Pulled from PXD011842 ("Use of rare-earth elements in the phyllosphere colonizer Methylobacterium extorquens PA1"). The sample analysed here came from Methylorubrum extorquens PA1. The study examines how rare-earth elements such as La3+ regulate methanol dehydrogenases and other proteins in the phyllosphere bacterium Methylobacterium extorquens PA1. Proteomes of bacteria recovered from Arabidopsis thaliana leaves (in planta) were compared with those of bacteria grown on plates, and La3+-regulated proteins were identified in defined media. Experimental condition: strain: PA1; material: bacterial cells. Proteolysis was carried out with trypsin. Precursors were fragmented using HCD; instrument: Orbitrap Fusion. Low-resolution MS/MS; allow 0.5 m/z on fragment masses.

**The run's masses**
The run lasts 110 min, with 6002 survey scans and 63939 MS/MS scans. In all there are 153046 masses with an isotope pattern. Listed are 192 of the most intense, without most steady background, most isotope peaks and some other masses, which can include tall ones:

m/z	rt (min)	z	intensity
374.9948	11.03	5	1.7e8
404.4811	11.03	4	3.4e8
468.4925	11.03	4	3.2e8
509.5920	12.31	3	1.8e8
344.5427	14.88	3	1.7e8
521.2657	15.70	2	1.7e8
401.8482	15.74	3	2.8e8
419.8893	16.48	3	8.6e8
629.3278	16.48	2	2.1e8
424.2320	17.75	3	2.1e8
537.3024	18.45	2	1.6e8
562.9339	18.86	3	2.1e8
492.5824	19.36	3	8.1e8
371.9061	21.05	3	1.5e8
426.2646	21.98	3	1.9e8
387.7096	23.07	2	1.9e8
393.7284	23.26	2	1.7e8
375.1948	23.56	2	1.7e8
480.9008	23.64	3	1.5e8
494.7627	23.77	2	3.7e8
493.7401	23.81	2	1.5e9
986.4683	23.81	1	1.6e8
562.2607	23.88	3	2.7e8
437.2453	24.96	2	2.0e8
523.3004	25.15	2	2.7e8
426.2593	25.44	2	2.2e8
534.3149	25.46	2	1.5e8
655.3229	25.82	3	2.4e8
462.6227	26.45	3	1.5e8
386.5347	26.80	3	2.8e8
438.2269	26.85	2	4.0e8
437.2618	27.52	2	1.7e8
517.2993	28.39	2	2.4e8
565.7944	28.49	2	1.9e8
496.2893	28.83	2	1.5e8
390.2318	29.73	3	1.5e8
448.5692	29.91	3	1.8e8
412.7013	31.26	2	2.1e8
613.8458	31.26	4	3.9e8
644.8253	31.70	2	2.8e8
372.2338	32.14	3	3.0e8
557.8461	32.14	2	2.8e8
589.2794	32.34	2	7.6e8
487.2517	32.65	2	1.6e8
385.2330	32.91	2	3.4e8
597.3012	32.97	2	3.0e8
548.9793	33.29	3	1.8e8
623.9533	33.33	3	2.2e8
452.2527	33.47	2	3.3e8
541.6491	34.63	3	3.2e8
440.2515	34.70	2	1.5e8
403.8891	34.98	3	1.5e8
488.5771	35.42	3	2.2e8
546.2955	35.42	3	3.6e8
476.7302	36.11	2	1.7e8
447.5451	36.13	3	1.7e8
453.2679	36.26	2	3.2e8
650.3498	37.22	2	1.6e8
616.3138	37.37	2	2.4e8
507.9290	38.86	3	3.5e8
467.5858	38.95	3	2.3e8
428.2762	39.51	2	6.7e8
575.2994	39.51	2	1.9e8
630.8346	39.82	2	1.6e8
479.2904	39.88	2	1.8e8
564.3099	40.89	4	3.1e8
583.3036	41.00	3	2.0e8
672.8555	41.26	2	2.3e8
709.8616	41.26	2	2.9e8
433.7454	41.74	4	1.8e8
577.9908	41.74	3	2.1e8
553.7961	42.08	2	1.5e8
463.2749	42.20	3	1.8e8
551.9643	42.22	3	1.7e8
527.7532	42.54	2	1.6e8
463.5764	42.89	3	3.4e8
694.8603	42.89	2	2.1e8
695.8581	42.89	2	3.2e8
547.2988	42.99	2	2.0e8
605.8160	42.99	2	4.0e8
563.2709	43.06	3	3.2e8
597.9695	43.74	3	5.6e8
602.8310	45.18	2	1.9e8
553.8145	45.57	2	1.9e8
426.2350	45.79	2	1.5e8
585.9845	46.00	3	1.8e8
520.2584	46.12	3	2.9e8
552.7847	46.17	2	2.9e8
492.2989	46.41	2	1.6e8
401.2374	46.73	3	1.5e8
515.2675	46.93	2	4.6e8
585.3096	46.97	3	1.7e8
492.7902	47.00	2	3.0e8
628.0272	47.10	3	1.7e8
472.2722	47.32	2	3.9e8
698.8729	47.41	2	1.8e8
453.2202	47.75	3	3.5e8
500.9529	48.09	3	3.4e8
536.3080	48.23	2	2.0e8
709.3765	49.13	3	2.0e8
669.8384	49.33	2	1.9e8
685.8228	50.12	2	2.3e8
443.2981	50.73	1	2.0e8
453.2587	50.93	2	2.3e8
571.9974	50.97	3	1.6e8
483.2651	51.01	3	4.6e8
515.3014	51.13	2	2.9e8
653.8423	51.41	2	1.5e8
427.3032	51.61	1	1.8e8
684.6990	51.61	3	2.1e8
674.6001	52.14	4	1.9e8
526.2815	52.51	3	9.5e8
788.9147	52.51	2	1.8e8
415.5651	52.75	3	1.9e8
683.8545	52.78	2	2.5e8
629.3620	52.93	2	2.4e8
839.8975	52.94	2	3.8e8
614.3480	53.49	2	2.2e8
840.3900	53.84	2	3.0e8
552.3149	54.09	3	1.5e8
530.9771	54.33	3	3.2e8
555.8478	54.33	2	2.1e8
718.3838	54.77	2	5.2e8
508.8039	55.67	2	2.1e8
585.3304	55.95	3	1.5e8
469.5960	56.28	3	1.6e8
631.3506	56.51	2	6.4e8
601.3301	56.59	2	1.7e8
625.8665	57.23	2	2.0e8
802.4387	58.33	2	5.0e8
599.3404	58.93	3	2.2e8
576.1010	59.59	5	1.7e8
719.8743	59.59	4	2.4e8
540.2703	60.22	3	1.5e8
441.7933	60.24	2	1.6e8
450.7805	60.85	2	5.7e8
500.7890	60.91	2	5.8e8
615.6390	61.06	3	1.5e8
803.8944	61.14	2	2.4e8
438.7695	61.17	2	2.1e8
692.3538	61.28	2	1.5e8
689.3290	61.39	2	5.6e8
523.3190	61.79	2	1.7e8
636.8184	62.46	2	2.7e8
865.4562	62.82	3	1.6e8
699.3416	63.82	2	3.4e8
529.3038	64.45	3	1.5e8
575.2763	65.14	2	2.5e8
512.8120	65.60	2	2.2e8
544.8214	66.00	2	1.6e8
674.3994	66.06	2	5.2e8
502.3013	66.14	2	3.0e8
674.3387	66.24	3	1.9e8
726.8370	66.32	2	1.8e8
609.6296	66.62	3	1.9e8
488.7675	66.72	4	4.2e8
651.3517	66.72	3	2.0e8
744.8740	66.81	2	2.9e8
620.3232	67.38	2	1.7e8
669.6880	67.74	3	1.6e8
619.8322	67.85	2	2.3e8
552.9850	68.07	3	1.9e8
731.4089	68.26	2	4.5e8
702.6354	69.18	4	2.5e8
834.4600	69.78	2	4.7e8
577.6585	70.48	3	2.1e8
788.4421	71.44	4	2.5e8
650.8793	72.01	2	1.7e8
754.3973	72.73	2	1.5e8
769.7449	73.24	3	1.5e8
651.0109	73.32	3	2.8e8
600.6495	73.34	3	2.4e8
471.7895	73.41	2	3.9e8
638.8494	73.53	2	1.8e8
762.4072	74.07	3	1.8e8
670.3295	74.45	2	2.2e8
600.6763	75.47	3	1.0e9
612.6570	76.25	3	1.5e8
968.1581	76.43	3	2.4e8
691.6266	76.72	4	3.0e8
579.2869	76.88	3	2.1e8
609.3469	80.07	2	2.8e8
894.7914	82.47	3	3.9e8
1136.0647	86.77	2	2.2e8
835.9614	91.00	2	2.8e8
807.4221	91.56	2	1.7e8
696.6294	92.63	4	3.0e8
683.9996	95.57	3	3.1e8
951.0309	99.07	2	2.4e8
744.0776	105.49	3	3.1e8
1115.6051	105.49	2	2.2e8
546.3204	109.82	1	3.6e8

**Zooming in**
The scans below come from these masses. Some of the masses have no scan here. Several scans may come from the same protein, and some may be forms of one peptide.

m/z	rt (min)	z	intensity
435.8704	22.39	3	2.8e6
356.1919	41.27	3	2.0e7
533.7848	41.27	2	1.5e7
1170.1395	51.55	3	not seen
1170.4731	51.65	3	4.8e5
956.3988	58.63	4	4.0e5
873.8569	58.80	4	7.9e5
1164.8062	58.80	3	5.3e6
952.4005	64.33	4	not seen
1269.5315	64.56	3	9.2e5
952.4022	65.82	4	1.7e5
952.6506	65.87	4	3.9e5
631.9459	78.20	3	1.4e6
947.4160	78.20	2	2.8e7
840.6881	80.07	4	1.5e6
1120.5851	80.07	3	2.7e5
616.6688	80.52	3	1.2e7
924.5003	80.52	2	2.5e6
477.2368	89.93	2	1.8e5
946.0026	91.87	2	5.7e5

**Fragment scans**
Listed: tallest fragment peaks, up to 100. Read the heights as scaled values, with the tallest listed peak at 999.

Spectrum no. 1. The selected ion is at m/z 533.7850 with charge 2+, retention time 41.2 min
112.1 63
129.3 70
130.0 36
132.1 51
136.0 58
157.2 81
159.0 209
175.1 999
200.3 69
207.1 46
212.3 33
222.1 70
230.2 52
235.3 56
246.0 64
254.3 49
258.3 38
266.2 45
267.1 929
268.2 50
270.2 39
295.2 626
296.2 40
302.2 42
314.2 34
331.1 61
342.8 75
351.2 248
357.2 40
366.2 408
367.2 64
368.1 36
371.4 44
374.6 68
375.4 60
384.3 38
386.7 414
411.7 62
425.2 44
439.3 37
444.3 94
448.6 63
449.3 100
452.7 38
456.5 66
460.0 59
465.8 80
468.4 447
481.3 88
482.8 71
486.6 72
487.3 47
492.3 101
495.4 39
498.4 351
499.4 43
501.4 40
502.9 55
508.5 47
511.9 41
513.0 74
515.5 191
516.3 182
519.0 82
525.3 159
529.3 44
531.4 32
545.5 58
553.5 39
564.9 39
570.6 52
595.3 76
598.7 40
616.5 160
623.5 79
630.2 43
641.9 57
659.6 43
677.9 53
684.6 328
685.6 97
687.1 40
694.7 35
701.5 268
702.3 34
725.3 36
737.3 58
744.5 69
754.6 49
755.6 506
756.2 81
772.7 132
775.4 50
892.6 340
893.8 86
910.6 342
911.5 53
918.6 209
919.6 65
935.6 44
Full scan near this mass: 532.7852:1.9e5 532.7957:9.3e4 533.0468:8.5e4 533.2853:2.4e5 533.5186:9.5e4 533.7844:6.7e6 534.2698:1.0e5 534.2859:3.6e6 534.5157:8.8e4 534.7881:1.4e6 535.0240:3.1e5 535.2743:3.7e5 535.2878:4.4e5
Proposed peptide: MYAWAIRR [99%]
Ions assigned: 175.1 (y(1)); 267.1 (a(2)); 295.2 (b(2)); 468.4 (y(7)++); 386.7 (y(6)++); 366.2 (b(3)); 892.6 (b(7)); 701.5 (y(5)); 351.2 (y(5)++); 159.0 (immonium W); 918.6 (y(7)-NH3); 515.5 (y(4)); 772.7 (y(6)); 444.3 (y(3)); 893.8 (b(7) iso1); 157.2 (y(1)-H2O); 919.6 (y(7)-NH3 iso1); 367.2 (b(3) iso1); 935.6 (y(7))

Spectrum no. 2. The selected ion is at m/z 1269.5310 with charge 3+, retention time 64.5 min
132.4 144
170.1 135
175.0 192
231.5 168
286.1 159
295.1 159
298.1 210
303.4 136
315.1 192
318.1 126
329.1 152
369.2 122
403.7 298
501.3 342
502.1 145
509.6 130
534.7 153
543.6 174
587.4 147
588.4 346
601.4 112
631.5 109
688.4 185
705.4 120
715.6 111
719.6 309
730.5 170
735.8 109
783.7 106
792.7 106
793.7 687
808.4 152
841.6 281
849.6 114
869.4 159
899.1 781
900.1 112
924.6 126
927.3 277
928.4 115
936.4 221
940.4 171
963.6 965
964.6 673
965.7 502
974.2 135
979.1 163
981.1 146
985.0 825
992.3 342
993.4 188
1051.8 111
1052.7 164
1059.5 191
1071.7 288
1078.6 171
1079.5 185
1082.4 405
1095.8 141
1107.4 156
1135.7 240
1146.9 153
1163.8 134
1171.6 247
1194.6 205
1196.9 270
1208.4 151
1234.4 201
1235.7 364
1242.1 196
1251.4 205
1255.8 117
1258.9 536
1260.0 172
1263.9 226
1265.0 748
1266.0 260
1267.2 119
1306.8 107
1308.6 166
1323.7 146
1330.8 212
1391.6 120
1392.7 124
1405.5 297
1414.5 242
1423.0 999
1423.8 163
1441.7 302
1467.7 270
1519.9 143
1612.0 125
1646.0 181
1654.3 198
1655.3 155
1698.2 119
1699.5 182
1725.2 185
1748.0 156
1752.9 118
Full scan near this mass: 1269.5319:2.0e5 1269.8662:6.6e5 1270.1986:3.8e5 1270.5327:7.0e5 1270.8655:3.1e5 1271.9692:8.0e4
Proposed peptide: WKVGDEVIVHC[Carbamidomethyl]NQDDGDDEEC[Carbamidomethyl]NGGDPMFSPTQR [99%]
Ions assigned: 1423.0 (b(25)++); 963.6 (y(8)); 964.6 (y(8) iso1); 588.4 (y(5)); 501.3 (y(4)); 719.6 (b(12)++); 1135.7 (y(10) or a(10)); 1263.9 (precursor-H2O+++); 1251.4 (b(21)++); 175.0 (y(1)); 315.1 (b(2)); 1078.6 (y(9)); 1323.7 (b(11)); 502.1 (y(4) iso1); 303.4 (y(2)); 1163.8 (b(10)); 1752.9 (b(31)++); 1306.8 (y(12) or b(11)-NH3); 783.7 (b(13)++)

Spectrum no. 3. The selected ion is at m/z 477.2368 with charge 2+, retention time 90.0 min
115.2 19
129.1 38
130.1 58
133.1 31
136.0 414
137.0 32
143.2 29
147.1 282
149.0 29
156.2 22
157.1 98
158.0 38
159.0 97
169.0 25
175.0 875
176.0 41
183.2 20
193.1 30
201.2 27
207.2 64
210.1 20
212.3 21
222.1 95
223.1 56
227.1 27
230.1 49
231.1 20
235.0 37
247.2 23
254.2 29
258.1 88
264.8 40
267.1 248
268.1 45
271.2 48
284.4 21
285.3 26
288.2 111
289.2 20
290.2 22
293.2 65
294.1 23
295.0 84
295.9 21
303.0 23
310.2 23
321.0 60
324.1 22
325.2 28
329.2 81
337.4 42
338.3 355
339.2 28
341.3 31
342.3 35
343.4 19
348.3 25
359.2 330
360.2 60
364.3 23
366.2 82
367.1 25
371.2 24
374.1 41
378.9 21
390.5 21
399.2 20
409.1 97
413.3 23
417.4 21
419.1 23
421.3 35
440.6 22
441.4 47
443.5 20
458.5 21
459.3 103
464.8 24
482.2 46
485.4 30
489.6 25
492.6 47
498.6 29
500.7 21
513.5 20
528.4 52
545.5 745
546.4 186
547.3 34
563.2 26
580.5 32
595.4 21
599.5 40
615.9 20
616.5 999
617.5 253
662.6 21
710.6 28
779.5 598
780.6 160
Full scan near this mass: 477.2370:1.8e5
Proposed peptide: [Carbamyl]-MYAWAIR [85%]
Ions assigned: 616.5 (y(5)); 175.0 (b(1) or y(1)); 545.5 (y(4)); 779.5 (y(6)); 136.0 (immonium Y); 338.3 (b(2)); 359.2 (y(3)); 147.1 (a(1)); 617.5 (y(5) iso1); 546.4 (y(4) iso1); 780.6 (y(6) iso1); 288.2 (y(2)); 157.1 (y(1)-H2O); 159.0 (immonium W); 409.1 (b(3)); 360.2 (y(3) iso1); 310.2 (a(2)); 595.4 (b(4))

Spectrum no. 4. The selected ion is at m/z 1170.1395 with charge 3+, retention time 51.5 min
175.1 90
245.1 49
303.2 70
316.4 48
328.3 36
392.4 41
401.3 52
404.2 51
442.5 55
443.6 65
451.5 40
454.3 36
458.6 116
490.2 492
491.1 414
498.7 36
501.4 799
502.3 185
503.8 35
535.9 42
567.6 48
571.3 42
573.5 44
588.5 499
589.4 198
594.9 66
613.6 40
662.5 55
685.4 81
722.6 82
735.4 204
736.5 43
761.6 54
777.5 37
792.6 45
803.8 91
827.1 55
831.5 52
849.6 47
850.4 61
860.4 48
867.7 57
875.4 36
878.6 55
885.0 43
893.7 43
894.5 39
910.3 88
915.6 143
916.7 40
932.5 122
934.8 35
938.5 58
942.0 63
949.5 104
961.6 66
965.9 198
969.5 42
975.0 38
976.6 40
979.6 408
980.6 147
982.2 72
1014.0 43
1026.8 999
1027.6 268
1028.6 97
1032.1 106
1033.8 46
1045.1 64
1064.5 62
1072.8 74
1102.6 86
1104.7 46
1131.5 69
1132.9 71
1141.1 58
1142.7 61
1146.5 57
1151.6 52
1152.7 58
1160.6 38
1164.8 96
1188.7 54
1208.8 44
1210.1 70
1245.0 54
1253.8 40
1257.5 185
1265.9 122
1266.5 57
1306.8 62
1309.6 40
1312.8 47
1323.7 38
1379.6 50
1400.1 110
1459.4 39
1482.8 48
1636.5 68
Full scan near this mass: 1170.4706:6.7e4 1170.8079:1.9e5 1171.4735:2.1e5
Relative to scan 2, the neutral mass is about 298.17 Da lighter. The peaks in common include scan 2's y(1), y(2), y(4) and y(5).
Proposed peptide: VGDEVIVHC[Carbamidomethyl]NQDDGDDEEC[Carbamidomethyl]NGGDPM[Oxidation]FSPTQR [99%]
Ions assigned: 501.4 (y(4)); 588.5 (y(5)); 490.2 (y(8)++); 979.6 (y(8)); 735.4 (y(6)); 589.4 (y(5) iso1); 502.3 (y(4) iso1); 980.6 (y(8) iso1); 1265.9 (b(23)++); 949.5 (b(17)++); 175.1 (y(1)); 303.2 (y(2)); 961.6 (y(8)-H2O); 1151.6 (y(10)); 831.5 (b(8)-H2O); 401.3 (b(4)); 404.2 (y(3)); 1482.8 (y(13)); 849.6 (b(8)); 1208.8 (y(11)); 885.0 (b(16)++); 736.5 (y(6) iso1); 1014.0 (b(18)++); 613.6 (b(6))

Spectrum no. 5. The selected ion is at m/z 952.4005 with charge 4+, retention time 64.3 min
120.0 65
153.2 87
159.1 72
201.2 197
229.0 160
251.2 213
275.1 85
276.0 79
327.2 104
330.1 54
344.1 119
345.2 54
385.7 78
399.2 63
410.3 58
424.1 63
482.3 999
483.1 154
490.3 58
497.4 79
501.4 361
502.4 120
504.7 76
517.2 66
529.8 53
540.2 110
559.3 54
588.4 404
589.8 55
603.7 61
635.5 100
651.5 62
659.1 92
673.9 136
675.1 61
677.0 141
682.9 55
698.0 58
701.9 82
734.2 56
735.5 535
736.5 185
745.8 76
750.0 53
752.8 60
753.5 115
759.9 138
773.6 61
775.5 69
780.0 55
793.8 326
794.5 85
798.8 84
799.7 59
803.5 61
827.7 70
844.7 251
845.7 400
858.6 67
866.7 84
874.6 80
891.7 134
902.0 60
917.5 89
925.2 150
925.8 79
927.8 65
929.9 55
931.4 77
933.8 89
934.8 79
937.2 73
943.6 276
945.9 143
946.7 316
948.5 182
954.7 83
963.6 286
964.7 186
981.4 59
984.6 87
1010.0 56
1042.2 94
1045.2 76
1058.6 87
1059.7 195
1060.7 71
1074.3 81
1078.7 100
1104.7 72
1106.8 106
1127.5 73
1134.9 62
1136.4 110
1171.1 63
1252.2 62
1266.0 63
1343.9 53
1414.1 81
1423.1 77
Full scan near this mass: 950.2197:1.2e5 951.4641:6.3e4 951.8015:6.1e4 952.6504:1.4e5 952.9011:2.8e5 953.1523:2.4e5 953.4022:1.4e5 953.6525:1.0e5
The same neutral mass as scan 2, in a different charge state and at about the same time. Recurring here: scan 2's y(4), y(5), y(8) and y(9).
Proposed peptide: WKVGDEVIVHC[Carbamidomethyl]NQDDGDDEEC[Carbamidomethyl]NGGDPMFSPTQR [90%]
Ions assigned: 482.3 (y(8)++); 735.5 (y(6)); 588.4 (y(5)); 501.4 (y(4)); 963.6 (y(8)); 251.2 (y(4)++); 964.7 (y(8) iso1); 736.5 (y(6) iso1); 891.7 (b(23)+++); 502.4 (y(4) iso1); 540.2 (y(9)++); 1106.8 (b(19)++); 1078.7 (y(9)); 1042.2 (b(18)++); 984.6 (b(17)++); 866.7 (y(7) or b(22)-H2O+++); 798.8 (y(14)++); 1074.3 (b(28)+++); 1171.1 (b(20)++)

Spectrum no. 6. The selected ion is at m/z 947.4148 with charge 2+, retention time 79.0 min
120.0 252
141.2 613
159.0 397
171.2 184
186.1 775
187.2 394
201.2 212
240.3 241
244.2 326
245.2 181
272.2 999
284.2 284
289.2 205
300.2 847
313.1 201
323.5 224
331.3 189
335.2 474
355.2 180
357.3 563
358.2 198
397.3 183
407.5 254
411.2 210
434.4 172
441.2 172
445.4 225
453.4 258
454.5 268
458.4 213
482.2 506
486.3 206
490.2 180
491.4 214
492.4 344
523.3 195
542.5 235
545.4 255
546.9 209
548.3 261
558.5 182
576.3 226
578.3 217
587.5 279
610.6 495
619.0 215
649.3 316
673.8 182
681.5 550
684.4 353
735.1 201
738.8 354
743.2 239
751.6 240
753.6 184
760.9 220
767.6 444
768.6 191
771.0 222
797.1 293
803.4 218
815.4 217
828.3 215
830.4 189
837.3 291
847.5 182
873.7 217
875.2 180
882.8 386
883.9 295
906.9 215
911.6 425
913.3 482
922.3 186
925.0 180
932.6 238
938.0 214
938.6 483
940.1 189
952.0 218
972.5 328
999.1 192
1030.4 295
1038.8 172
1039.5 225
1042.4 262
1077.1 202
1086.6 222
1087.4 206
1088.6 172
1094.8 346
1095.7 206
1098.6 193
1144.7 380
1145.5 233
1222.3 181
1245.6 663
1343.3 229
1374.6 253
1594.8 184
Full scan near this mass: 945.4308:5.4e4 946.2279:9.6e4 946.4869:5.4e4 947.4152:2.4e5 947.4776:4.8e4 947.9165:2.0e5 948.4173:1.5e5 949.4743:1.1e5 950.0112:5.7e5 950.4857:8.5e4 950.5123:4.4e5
Proposed peptide: IWGYETGDGSFAQFC[Carbamidomethyl]R [99%]
Ions assigned: 272.2 (a(2)); 300.2 (b(2)); 1245.6 (y(11)); 357.3 (b(3)); 681.5 (y(5)); 482.2 (y(3)); 610.6 (y(4)); 938.6 (precursor-H2O++); 335.2 (y(2)); 159.0 (immonium W); 1144.7 (y(10)); 492.4 (a(4)); 972.5 (y(8)); 649.3 (b(5)); 1374.6 (y(12)); 120.0 (immonium F); 1145.5 (y(10) iso1); 828.3 (y(6)); 358.2 (b(3) iso1); 922.3 (b(8)); 1594.8 (y(14))

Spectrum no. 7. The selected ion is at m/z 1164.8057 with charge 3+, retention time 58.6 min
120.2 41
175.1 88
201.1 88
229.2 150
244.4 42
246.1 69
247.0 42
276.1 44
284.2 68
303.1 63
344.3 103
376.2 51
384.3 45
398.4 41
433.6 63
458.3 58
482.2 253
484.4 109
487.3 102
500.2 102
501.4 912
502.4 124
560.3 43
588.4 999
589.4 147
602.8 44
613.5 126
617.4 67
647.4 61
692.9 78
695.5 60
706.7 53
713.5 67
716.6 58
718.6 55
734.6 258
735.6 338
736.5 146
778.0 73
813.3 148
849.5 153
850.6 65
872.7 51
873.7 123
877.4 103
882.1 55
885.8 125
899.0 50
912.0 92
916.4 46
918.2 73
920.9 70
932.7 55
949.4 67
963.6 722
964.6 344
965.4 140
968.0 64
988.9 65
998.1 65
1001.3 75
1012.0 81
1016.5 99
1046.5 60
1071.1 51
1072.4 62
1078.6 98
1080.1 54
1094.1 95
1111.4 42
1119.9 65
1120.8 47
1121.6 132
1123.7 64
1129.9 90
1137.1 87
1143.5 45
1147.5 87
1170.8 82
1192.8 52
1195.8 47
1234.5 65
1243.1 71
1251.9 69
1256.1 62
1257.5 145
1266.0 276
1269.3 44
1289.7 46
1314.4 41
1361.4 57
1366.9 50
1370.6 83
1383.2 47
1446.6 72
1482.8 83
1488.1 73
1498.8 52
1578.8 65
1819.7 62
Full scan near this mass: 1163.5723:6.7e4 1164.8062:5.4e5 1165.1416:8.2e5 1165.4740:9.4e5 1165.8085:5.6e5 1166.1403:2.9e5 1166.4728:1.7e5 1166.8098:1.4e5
Against scan 4, the neutral mass is about 16.00 Da lighter. Recurring here: scan 4's b(6), b(8), b(17)++, b(23)++, y(1), y(4), y(5) and y(6). Shifted by that mass: that scan's y(8) to 963.6.
Proposed peptide: VGDEVIVHC[Carbamidomethyl]NQDDGDDEEC[Carbamidomethyl]NGGDPMFSPTQR [99%]
Ions assigned: 588.4 (y(5)); 501.4 (y(4)); 963.6 (y(8)); 964.6 (y(8) iso1); 735.6 (y(6)); 1266.0 (b(23)++); 482.2 (b(5)-H2O or y(8)++); 849.5 (b(8)); 589.4 (y(5) iso1); 736.5 (y(6) iso1); 1121.6 (y(20)++); 613.5 (b(6)); 502.4 (y(4) iso1); 484.4 (y(4)-NH3); 500.2 (b(5)); 1078.6 (y(9)); 1094.1 (b(19)++); 175.1 (y(1)); 1370.6 (b(25)-H2O++); 1251.9 (b(11)); 949.4 (b(17)++); 850.6 (b(8) iso1); 1578.8 (y(14)-NH3); 1123.7 (b(10)); 1289.7 (y(12)-NH3); 120.2 (immonium F)

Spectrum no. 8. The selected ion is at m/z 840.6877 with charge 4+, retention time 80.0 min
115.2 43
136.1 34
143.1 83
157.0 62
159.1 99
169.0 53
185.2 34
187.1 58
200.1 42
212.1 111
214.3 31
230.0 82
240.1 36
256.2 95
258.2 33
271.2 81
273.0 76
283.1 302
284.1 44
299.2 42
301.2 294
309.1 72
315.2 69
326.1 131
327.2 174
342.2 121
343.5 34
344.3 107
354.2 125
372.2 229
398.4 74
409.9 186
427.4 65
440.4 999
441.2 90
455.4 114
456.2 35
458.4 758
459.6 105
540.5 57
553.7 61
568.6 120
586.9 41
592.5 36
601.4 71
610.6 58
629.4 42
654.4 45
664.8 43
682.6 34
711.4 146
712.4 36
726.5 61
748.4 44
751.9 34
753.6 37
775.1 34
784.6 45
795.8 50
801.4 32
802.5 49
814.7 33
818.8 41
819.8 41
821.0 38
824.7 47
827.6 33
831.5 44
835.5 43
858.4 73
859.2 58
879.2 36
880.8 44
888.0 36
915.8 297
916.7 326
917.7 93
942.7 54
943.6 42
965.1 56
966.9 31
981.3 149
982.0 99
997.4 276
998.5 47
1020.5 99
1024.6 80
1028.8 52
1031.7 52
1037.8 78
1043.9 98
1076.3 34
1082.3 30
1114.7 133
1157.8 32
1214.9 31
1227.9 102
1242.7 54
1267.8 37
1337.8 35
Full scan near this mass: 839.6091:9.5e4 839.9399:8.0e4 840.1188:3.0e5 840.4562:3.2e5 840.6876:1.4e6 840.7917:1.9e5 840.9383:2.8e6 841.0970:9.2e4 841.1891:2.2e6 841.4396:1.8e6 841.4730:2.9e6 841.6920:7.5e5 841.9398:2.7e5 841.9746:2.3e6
Proposed peptide: AASAAPAWTGQTAEAKDLYELGEIPPLGHVPAK [99%]
Ions assigned: 458.4 (y(9)++); 283.1 (b(4)-H2O); 915.8 (y(9) or y(17)-H2O++); 301.2 (b(4)); 372.2 (b(5)); 409.9 (y(8)++); 354.2 (b(5)-H2O); 212.1 (b(3)-H2O); 344.3 (a(5)); 159.1 (immonium W); 143.1 (b(2)); 230.0 (b(3)); 315.2 (y(3)); 726.5 (b(8)); 540.5 (b(7)); 115.2 (a(2)); 200.1 (y(2)-H2O); 136.1 (immonium Y); 827.6 (b(9))

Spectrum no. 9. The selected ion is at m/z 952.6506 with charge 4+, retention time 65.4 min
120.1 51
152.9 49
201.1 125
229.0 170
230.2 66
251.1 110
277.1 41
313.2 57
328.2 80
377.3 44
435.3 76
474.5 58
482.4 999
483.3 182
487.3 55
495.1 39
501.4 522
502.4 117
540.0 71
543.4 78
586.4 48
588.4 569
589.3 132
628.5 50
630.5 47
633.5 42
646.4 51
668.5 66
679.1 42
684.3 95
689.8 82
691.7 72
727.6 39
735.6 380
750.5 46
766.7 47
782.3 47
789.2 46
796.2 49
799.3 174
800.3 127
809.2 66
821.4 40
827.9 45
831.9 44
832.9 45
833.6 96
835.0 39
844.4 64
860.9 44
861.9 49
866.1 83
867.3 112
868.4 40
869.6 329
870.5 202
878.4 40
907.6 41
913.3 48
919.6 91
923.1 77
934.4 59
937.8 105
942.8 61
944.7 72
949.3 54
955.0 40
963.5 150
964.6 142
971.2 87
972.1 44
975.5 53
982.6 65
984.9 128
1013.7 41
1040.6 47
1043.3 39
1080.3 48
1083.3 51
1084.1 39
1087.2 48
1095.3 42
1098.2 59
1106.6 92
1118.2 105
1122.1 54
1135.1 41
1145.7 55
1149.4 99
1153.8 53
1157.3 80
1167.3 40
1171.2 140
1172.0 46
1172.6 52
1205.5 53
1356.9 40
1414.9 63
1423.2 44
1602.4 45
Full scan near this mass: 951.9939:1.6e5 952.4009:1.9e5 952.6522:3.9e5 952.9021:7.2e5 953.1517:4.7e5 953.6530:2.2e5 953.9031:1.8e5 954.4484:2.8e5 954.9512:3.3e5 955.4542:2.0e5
Proposed peptide: WKVGDEVIVHC[Carbamidomethyl]NQDDGDDEEC[Carbamidomethyl]NGGDPMFSPTQR with an M+1 precursor [70%]; else WKVGDEVIVHC[Carbamidomethyl]NQDDGDDEEC[Carbamidomethyl]N[Deamidated]GGDPMFSPTQR [10%]
Either deamidation, or the instrument picked a heavier isotope.
Ions assigned for the first candidate: 482.4 (y(8)++); 588.4 (y(5)); 501.4 (y(4)); 735.6 (y(6)); 963.5 (y(8)); 1171.2 (b(20)++); 589.3 (y(5) iso1); 984.9 (b(17)++); 502.4 (y(4) iso1); 251.1 (y(4)++); 1106.6 (b(19)++); 1145.7 (b(10)-H2O); 120.1 (immonium F); 586.4 (b(5))

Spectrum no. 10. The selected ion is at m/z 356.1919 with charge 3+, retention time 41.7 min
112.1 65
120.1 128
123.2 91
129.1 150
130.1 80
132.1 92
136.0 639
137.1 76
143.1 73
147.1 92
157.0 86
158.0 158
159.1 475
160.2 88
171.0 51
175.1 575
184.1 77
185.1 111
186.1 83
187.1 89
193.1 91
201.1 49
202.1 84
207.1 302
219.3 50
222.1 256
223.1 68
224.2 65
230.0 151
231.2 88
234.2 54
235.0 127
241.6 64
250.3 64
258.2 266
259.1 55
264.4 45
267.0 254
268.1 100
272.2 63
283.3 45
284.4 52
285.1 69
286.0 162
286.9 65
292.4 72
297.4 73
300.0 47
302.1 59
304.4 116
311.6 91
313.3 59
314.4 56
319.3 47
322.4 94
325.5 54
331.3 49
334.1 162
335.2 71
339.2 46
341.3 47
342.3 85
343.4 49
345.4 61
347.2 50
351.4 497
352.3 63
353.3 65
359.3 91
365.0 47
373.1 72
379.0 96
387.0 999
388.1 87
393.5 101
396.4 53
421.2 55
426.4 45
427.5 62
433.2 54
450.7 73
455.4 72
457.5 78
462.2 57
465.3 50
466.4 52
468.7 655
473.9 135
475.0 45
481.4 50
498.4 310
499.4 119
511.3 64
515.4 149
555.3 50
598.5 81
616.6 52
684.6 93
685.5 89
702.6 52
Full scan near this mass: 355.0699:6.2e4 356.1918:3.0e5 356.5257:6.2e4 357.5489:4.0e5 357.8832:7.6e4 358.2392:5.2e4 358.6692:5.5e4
The same neutral mass as scan 1, in a different charge state and at about the same time. Recurring here: scan 1's y(1), y(4), y(5)++, y(6)++ and y(7)++.
Proposed peptide: MYAWAIRR [99%]
Ions assigned: 387.0 (y(6)++); 468.7 (y(7)++); 136.0 (immonium Y); 175.1 (y(1)); 351.4 (y(5)++); 159.1 (immonium W); 258.2 (y(4)++ or y(6)+++); 267.0 (a(2)); 158.0 (y(1)-NH3); 515.4 (y(4)); 331.3 (y(2))

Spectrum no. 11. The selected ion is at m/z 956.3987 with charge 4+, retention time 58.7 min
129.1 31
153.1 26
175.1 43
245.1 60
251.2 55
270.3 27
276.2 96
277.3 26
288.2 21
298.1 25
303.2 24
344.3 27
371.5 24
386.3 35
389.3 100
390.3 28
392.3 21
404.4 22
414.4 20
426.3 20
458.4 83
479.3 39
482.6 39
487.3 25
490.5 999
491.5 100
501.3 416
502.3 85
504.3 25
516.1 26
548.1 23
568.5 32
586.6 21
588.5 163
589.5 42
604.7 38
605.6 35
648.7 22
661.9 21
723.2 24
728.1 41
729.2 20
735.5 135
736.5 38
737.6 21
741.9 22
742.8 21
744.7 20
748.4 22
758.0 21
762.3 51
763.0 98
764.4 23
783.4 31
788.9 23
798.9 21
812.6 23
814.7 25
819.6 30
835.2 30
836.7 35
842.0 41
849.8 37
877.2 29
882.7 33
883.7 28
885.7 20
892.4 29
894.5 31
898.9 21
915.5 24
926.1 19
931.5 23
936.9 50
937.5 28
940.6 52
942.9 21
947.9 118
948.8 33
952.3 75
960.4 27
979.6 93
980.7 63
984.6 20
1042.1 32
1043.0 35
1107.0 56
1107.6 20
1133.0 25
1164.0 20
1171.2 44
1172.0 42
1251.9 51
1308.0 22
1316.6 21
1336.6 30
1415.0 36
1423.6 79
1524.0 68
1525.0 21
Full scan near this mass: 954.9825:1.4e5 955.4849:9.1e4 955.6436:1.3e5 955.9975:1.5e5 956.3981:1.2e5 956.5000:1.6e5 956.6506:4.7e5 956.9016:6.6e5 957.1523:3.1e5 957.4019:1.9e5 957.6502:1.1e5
Relative to scan 5, the neutral mass is about 15.99 Da heavier. The peaks in common include scan 5's b(18)++, b(20)++, y(4), y(5) and y(6). Shifted by that mass, divided by the ion's charge: scan 5's y(8) to 979.6, y(8)++ to 490.5.
Proposed peptide: WKVGDEVIVHC[Carbamidomethyl]NQDDGDDEEC[Carbamidomethyl]NGGDPM[Oxidation]FSPTQR [99%]
Ions assigned: 490.5 (y(8)++); 501.3 (y(4)); 588.5 (y(5)); 735.5 (y(6)); 979.6 (y(8)); 502.3 (y(4) iso1); 980.7 (y(8) iso1); 1171.2 (b(20)++); 175.1 (y(1)); 589.5 (y(5) iso1); 736.5 (y(6) iso1); 1042.1 (b(18)++); 1336.6 (b(23)++); 303.2 (y(2)); 404.4 (y(3)); 414.4 (b(3))

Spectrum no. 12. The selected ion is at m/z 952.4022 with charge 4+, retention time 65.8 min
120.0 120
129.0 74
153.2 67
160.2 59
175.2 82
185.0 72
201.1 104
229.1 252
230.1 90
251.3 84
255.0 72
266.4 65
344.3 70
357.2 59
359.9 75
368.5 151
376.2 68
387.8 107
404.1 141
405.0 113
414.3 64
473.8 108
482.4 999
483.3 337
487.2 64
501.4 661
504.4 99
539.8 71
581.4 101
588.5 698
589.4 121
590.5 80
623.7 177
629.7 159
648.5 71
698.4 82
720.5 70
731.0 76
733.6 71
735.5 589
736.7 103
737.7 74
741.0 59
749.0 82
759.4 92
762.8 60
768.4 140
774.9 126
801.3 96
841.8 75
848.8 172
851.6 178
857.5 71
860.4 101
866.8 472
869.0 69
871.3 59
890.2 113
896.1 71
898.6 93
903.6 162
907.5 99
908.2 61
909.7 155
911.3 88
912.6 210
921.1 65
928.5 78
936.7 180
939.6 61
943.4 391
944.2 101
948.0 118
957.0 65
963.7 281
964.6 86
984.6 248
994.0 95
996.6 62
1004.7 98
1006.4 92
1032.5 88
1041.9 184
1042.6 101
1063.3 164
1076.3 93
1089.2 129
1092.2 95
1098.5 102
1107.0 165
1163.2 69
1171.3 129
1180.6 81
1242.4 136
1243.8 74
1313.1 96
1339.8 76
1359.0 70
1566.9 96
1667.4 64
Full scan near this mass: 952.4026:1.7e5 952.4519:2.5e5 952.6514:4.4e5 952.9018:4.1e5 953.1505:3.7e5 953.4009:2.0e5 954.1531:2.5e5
Same precursor as scan 5. Shared peaks include scan 5's b(20)++, y(4), y(4)++, y(5), y(6), y(8), y(8)++ and y(9)++.
Proposed peptide: WKVGDEVIVHC[Carbamidomethyl]NQDDGDDEEC[Carbamidomethyl]NGGDPMFSPTQR [99%]
Ions assigned: 482.4 (y(8)++); 588.5 (y(5)); 501.4 (y(4)); 735.5 (y(6)); 866.8 (y(7)); 963.7 (y(8)); 984.6 (b(17)++); 1041.9 (b(18)++); 909.7 (b(8)-H2O); 368.5 (y(6)++); 404.1 (y(3)); 1171.3 (b(20)++); 589.4 (y(5) iso1); 120.0 (immonium F); 948.0 (precursor-H2O++++); 898.6 (b(15)++); 1006.4 (y(18)++); 964.6 (y(8) iso1); 251.3 (y(4)++); 698.4 (b(6)-NH3); 175.2 (y(1)); 539.8 (y(9)++); 414.3 (b(3))

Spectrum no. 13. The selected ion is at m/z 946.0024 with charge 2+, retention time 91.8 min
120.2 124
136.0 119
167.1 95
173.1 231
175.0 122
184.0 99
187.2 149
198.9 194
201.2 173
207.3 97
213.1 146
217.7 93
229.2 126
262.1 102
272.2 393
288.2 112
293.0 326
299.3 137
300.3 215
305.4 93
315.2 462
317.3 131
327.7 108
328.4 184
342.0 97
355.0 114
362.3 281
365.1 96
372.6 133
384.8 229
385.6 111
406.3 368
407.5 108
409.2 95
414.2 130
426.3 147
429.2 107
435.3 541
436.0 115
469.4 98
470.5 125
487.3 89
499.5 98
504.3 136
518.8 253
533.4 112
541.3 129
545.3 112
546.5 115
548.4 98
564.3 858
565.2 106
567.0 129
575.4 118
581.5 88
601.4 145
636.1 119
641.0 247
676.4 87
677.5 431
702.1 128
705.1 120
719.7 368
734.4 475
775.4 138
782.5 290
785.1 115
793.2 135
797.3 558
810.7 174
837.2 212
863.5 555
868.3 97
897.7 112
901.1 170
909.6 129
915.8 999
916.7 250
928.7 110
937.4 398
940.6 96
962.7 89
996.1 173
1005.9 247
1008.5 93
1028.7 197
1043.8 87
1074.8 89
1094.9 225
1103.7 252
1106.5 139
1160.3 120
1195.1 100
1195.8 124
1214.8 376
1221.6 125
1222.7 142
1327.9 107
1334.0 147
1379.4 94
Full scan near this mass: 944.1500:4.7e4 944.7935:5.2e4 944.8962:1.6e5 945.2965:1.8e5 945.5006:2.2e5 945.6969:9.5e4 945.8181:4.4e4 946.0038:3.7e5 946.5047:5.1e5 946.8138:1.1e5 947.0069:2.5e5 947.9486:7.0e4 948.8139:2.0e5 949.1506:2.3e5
Proposed peptide: [Carbamyl]-DLYELGEIPPLGHVPAK [90%]
Ions assigned: 915.8 (y(9)); 564.3 (b(4)); 863.5 (b(7)); 435.3 (b(3)); 734.4 (b(6)); 315.2 (y(3)); 677.5 (b(5)); 937.4 (precursor-H2O++); 272.2 (b(2)); 1214.8 (y(12)); 916.7 (y(9) iso1); 1028.7 (y(10)); 810.7 (y(15)++); 201.2 (y(2)-NH3); 414.2 (y(4)); 136.0 (immonium Y); 533.4 (y(5)-H2O); 1327.9 (y(13)); 565.2 (b(4) iso1)

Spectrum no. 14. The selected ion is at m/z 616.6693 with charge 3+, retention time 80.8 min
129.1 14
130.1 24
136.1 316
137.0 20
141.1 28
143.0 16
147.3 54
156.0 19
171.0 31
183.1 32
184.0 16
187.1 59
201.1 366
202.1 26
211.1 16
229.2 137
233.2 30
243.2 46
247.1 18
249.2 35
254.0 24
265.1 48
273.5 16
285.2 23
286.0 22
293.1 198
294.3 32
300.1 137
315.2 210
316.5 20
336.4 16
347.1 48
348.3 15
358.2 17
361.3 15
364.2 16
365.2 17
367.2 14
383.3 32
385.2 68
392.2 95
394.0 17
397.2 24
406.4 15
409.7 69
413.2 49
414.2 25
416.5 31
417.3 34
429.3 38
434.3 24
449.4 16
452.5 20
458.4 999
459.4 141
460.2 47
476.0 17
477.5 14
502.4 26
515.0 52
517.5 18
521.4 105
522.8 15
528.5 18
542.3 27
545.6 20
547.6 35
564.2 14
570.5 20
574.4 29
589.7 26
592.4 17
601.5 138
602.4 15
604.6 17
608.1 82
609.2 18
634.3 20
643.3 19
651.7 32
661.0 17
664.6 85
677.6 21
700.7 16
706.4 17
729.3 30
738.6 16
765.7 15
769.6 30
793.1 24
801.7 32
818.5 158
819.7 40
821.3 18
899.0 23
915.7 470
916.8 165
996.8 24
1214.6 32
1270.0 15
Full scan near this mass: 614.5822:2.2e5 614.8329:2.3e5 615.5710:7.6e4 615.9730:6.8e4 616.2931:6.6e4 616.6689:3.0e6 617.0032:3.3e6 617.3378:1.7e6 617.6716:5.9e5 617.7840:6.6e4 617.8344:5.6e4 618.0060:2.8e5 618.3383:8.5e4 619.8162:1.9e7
Relative to scan 13, the neutral mass is about 43.00 Da lighter. The peaks in common include that scan's y(3), y(9) and y(12). Shifted by that mass: scan 13's b(2) to 229.2, b(3) to 392.2, b(4) to 521.4, b(5) to 634.3.
Proposed peptide: DLYELGEIPPLGHVPAK [99%]
Ions assigned: 458.4 (y(9)++); 915.7 (y(9)); 201.1 (a(2)); 136.1 (immonium Y); 315.2 (y(3)); 916.8 (y(9) iso1); 818.5 (y(8)); 229.2 (b(2)); 521.4 (b(4)); 392.2 (b(3)); 664.6 (y(13)++); 608.1 (y(12)++); 409.7 (y(8)++); 147.3 (y(1)); 515.0 (y(10)++); 1214.6 (y(12)); 729.3 (y(14)++); 130.1 (y(1)-NH3); 634.3 (b(5))

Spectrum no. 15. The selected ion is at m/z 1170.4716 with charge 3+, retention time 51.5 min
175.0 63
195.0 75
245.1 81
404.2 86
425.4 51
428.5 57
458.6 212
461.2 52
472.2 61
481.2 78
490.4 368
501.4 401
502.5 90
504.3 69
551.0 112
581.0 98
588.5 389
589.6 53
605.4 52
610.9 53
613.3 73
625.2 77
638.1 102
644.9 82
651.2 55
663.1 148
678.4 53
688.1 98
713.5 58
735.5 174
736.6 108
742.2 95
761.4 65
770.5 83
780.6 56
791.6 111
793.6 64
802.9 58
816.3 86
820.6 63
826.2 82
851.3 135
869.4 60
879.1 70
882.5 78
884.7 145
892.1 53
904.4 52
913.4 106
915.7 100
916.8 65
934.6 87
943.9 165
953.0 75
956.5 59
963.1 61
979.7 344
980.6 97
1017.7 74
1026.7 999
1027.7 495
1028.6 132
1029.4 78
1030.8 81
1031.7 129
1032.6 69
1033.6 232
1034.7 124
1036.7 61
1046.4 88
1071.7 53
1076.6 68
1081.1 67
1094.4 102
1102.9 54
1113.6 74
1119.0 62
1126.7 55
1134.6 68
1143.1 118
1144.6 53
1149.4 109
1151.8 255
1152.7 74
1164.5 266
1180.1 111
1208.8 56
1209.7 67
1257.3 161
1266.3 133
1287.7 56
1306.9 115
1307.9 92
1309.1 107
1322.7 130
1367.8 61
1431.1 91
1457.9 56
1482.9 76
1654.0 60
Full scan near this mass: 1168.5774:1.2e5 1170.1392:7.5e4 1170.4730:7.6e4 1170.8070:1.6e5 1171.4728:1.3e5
Proposed peptide: VGDEVIVHC[Carbamidomethyl]NQDDGDDEEC[Carbamidomethyl]NGGDPM[Oxidation]FSPTQR with an M+1 precursor [85%]
Ions assigned: 501.4 (y(4)); 588.5 (y(5)); 490.4 (y(8)++); 979.7 (y(8)); 1164.5 (precursor-H2O+++); 735.5 (y(6)); 1322.7 (y(12)); 736.6 (y(6) iso1); 1094.4 (b(19)++); 980.6 (y(8) iso1); 742.2 (y(13)++); 502.5 (y(4) iso1); 882.5 (y(7)); 1482.9 (y(13)); 613.3 (b(6)); 1076.6 (y(9)-H2O); 1134.6 (y(10)-NH3); 1208.8 (y(11)); 589.6 (y(5) iso1); 425.4 (b(8)++)

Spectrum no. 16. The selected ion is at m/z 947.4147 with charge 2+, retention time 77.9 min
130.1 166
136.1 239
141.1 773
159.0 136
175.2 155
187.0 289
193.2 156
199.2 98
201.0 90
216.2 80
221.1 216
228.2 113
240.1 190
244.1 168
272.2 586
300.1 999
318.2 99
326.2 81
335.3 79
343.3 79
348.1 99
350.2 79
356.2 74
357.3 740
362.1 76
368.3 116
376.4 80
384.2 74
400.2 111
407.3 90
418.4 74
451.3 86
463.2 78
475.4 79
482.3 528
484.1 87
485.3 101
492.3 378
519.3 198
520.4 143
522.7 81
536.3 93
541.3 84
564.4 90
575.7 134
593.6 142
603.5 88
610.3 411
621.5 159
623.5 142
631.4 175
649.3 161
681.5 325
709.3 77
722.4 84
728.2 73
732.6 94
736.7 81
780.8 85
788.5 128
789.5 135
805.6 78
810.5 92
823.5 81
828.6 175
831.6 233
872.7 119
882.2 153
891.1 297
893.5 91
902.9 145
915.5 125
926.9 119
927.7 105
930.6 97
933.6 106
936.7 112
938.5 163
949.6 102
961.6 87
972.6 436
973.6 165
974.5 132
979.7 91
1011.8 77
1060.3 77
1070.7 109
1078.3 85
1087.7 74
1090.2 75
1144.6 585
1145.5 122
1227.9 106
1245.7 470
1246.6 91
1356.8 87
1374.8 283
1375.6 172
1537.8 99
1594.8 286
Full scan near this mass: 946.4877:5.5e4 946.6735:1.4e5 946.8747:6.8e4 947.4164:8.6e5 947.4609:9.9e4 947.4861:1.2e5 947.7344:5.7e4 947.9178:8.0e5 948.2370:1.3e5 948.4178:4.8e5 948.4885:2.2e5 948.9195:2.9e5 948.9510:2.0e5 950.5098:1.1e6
Same precursor as scan 6. Shared peaks include that scan's y(4), y(5), y(6), y(8), y(10), y(11), y(12) and y(14).
Proposed peptide: IWGYETGDGSFAQFC[Carbamidomethyl]R [99%]
Ions assigned: 300.1 (b(2)); 357.3 (b(3)); 272.2 (a(2)); 1144.6 (y(10)); 482.3 (y(3)); 1245.7 (y(11)); 972.6 (y(8)); 610.3 (y(4)); 492.3 (a(4)); 681.5 (y(5)); 891.1 (y(15)++); 1594.8 (y(14)); 1374.8 (y(12)); 136.1 (immonium Y); 828.6 (y(6)); 631.4 (b(5)-H2O); 1375.6 (y(12) iso1); 973.6 (y(8) iso1); 938.5 (precursor-H2O++); 649.3 (b(5)); 621.5 (a(5)); 175.2 (y(1)); 623.5 (y(11)++); 789.5 (b(7)-H2O); 915.5 (y(7)); 1145.5 (y(10) iso1); 1537.8 (y(13)); 318.2 (y(2)-NH3); 810.5 (y(6)-H2O); 1246.6 (y(11) iso1); 979.7 (b(9)); 961.6 (b(9)-H2O); 1356.8 (y(12)-H2O); 722.4 (a(6)); 335.3 (y(2)); 1087.7 (y(9))

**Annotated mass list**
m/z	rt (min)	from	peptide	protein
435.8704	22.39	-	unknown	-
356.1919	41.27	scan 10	MYAWAIRR	adhA
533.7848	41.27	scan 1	MYAWAIRR	adhA
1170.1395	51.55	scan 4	VGDEVIVHC[Carbamidomethyl]NQDDGDDEEC[Carbamidomethyl]NGGDPM[Oxidation]FSPTQR	adhA
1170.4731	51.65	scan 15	VGDEVIVHC[Carbamidomethyl]NQDDGDDEEC[Carbamidomethyl]NGGDPM[Oxidation]FSPTQR with an M+1 precursor	adhA
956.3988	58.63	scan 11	WKVGDEVIVHC[Carbamidomethyl]NQDDGDDEEC[Carbamidomethyl]NGGDPM[Oxidation]FSPTQR	adhA
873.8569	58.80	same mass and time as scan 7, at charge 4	VGDEVIVHC[Carbamidomethyl]NQDDGDDEEC[Carbamidomethyl]NGGDPMFSPTQR	adhA
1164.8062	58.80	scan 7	VGDEVIVHC[Carbamidomethyl]NQDDGDDEEC[Carbamidomethyl]NGGDPMFSPTQR	adhA
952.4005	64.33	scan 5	WKVGDEVIVHC[Carbamidomethyl]NQDDGDDEEC[Carbamidomethyl]NGGDPMFSPTQR	adhA
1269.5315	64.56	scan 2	WKVGDEVIVHC[Carbamidomethyl]NQDDGDDEEC[Carbamidomethyl]NGGDPMFSPTQR	adhA
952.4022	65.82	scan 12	WKVGDEVIVHC[Carbamidomethyl]NQDDGDDEEC[Carbamidomethyl]NGGDPMFSPTQR	adhA
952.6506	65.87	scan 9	WKVGDEVIVHC[Carbamidomethyl]NQDDGDDEEC[Carbamidomethyl]NGGDPMFSPTQR with an M+1 precursor (uncertain)	adhA, if the peptide is right
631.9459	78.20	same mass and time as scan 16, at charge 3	IWGYETGDGSFAQFC[Carbamidomethyl]R	adhA
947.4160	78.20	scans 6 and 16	IWGYETGDGSFAQFC[Carbamidomethyl]R	adhA
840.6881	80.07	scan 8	AASAAPAWTGQTAEAKDLYELGEIPPLGHVPAK	adhA
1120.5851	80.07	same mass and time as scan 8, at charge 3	AASAAPAWTGQTAEAKDLYELGEIPPLGHVPAK	adhA
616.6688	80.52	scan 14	DLYELGEIPPLGHVPAK	adhA
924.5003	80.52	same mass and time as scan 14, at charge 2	DLYELGEIPPLGHVPAK	adhA
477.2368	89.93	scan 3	[Carbamyl]-MYAWAIR	adhA
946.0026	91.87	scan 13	[Carbamyl]-DLYELGEIPPLGHVPAK	adhA

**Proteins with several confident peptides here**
- Scans 1, 2, 3, 4, 5, 6, 7, 8, 10, 11, 12, 13, 14, 15 and 16: 7 peptides of Alcohol dehydrogenase (adhA, Q49134, Methylorubrum extorquens). These scans cover residues 2-42 and 120-168 of its 432 residues. Scan 9 may belong here too.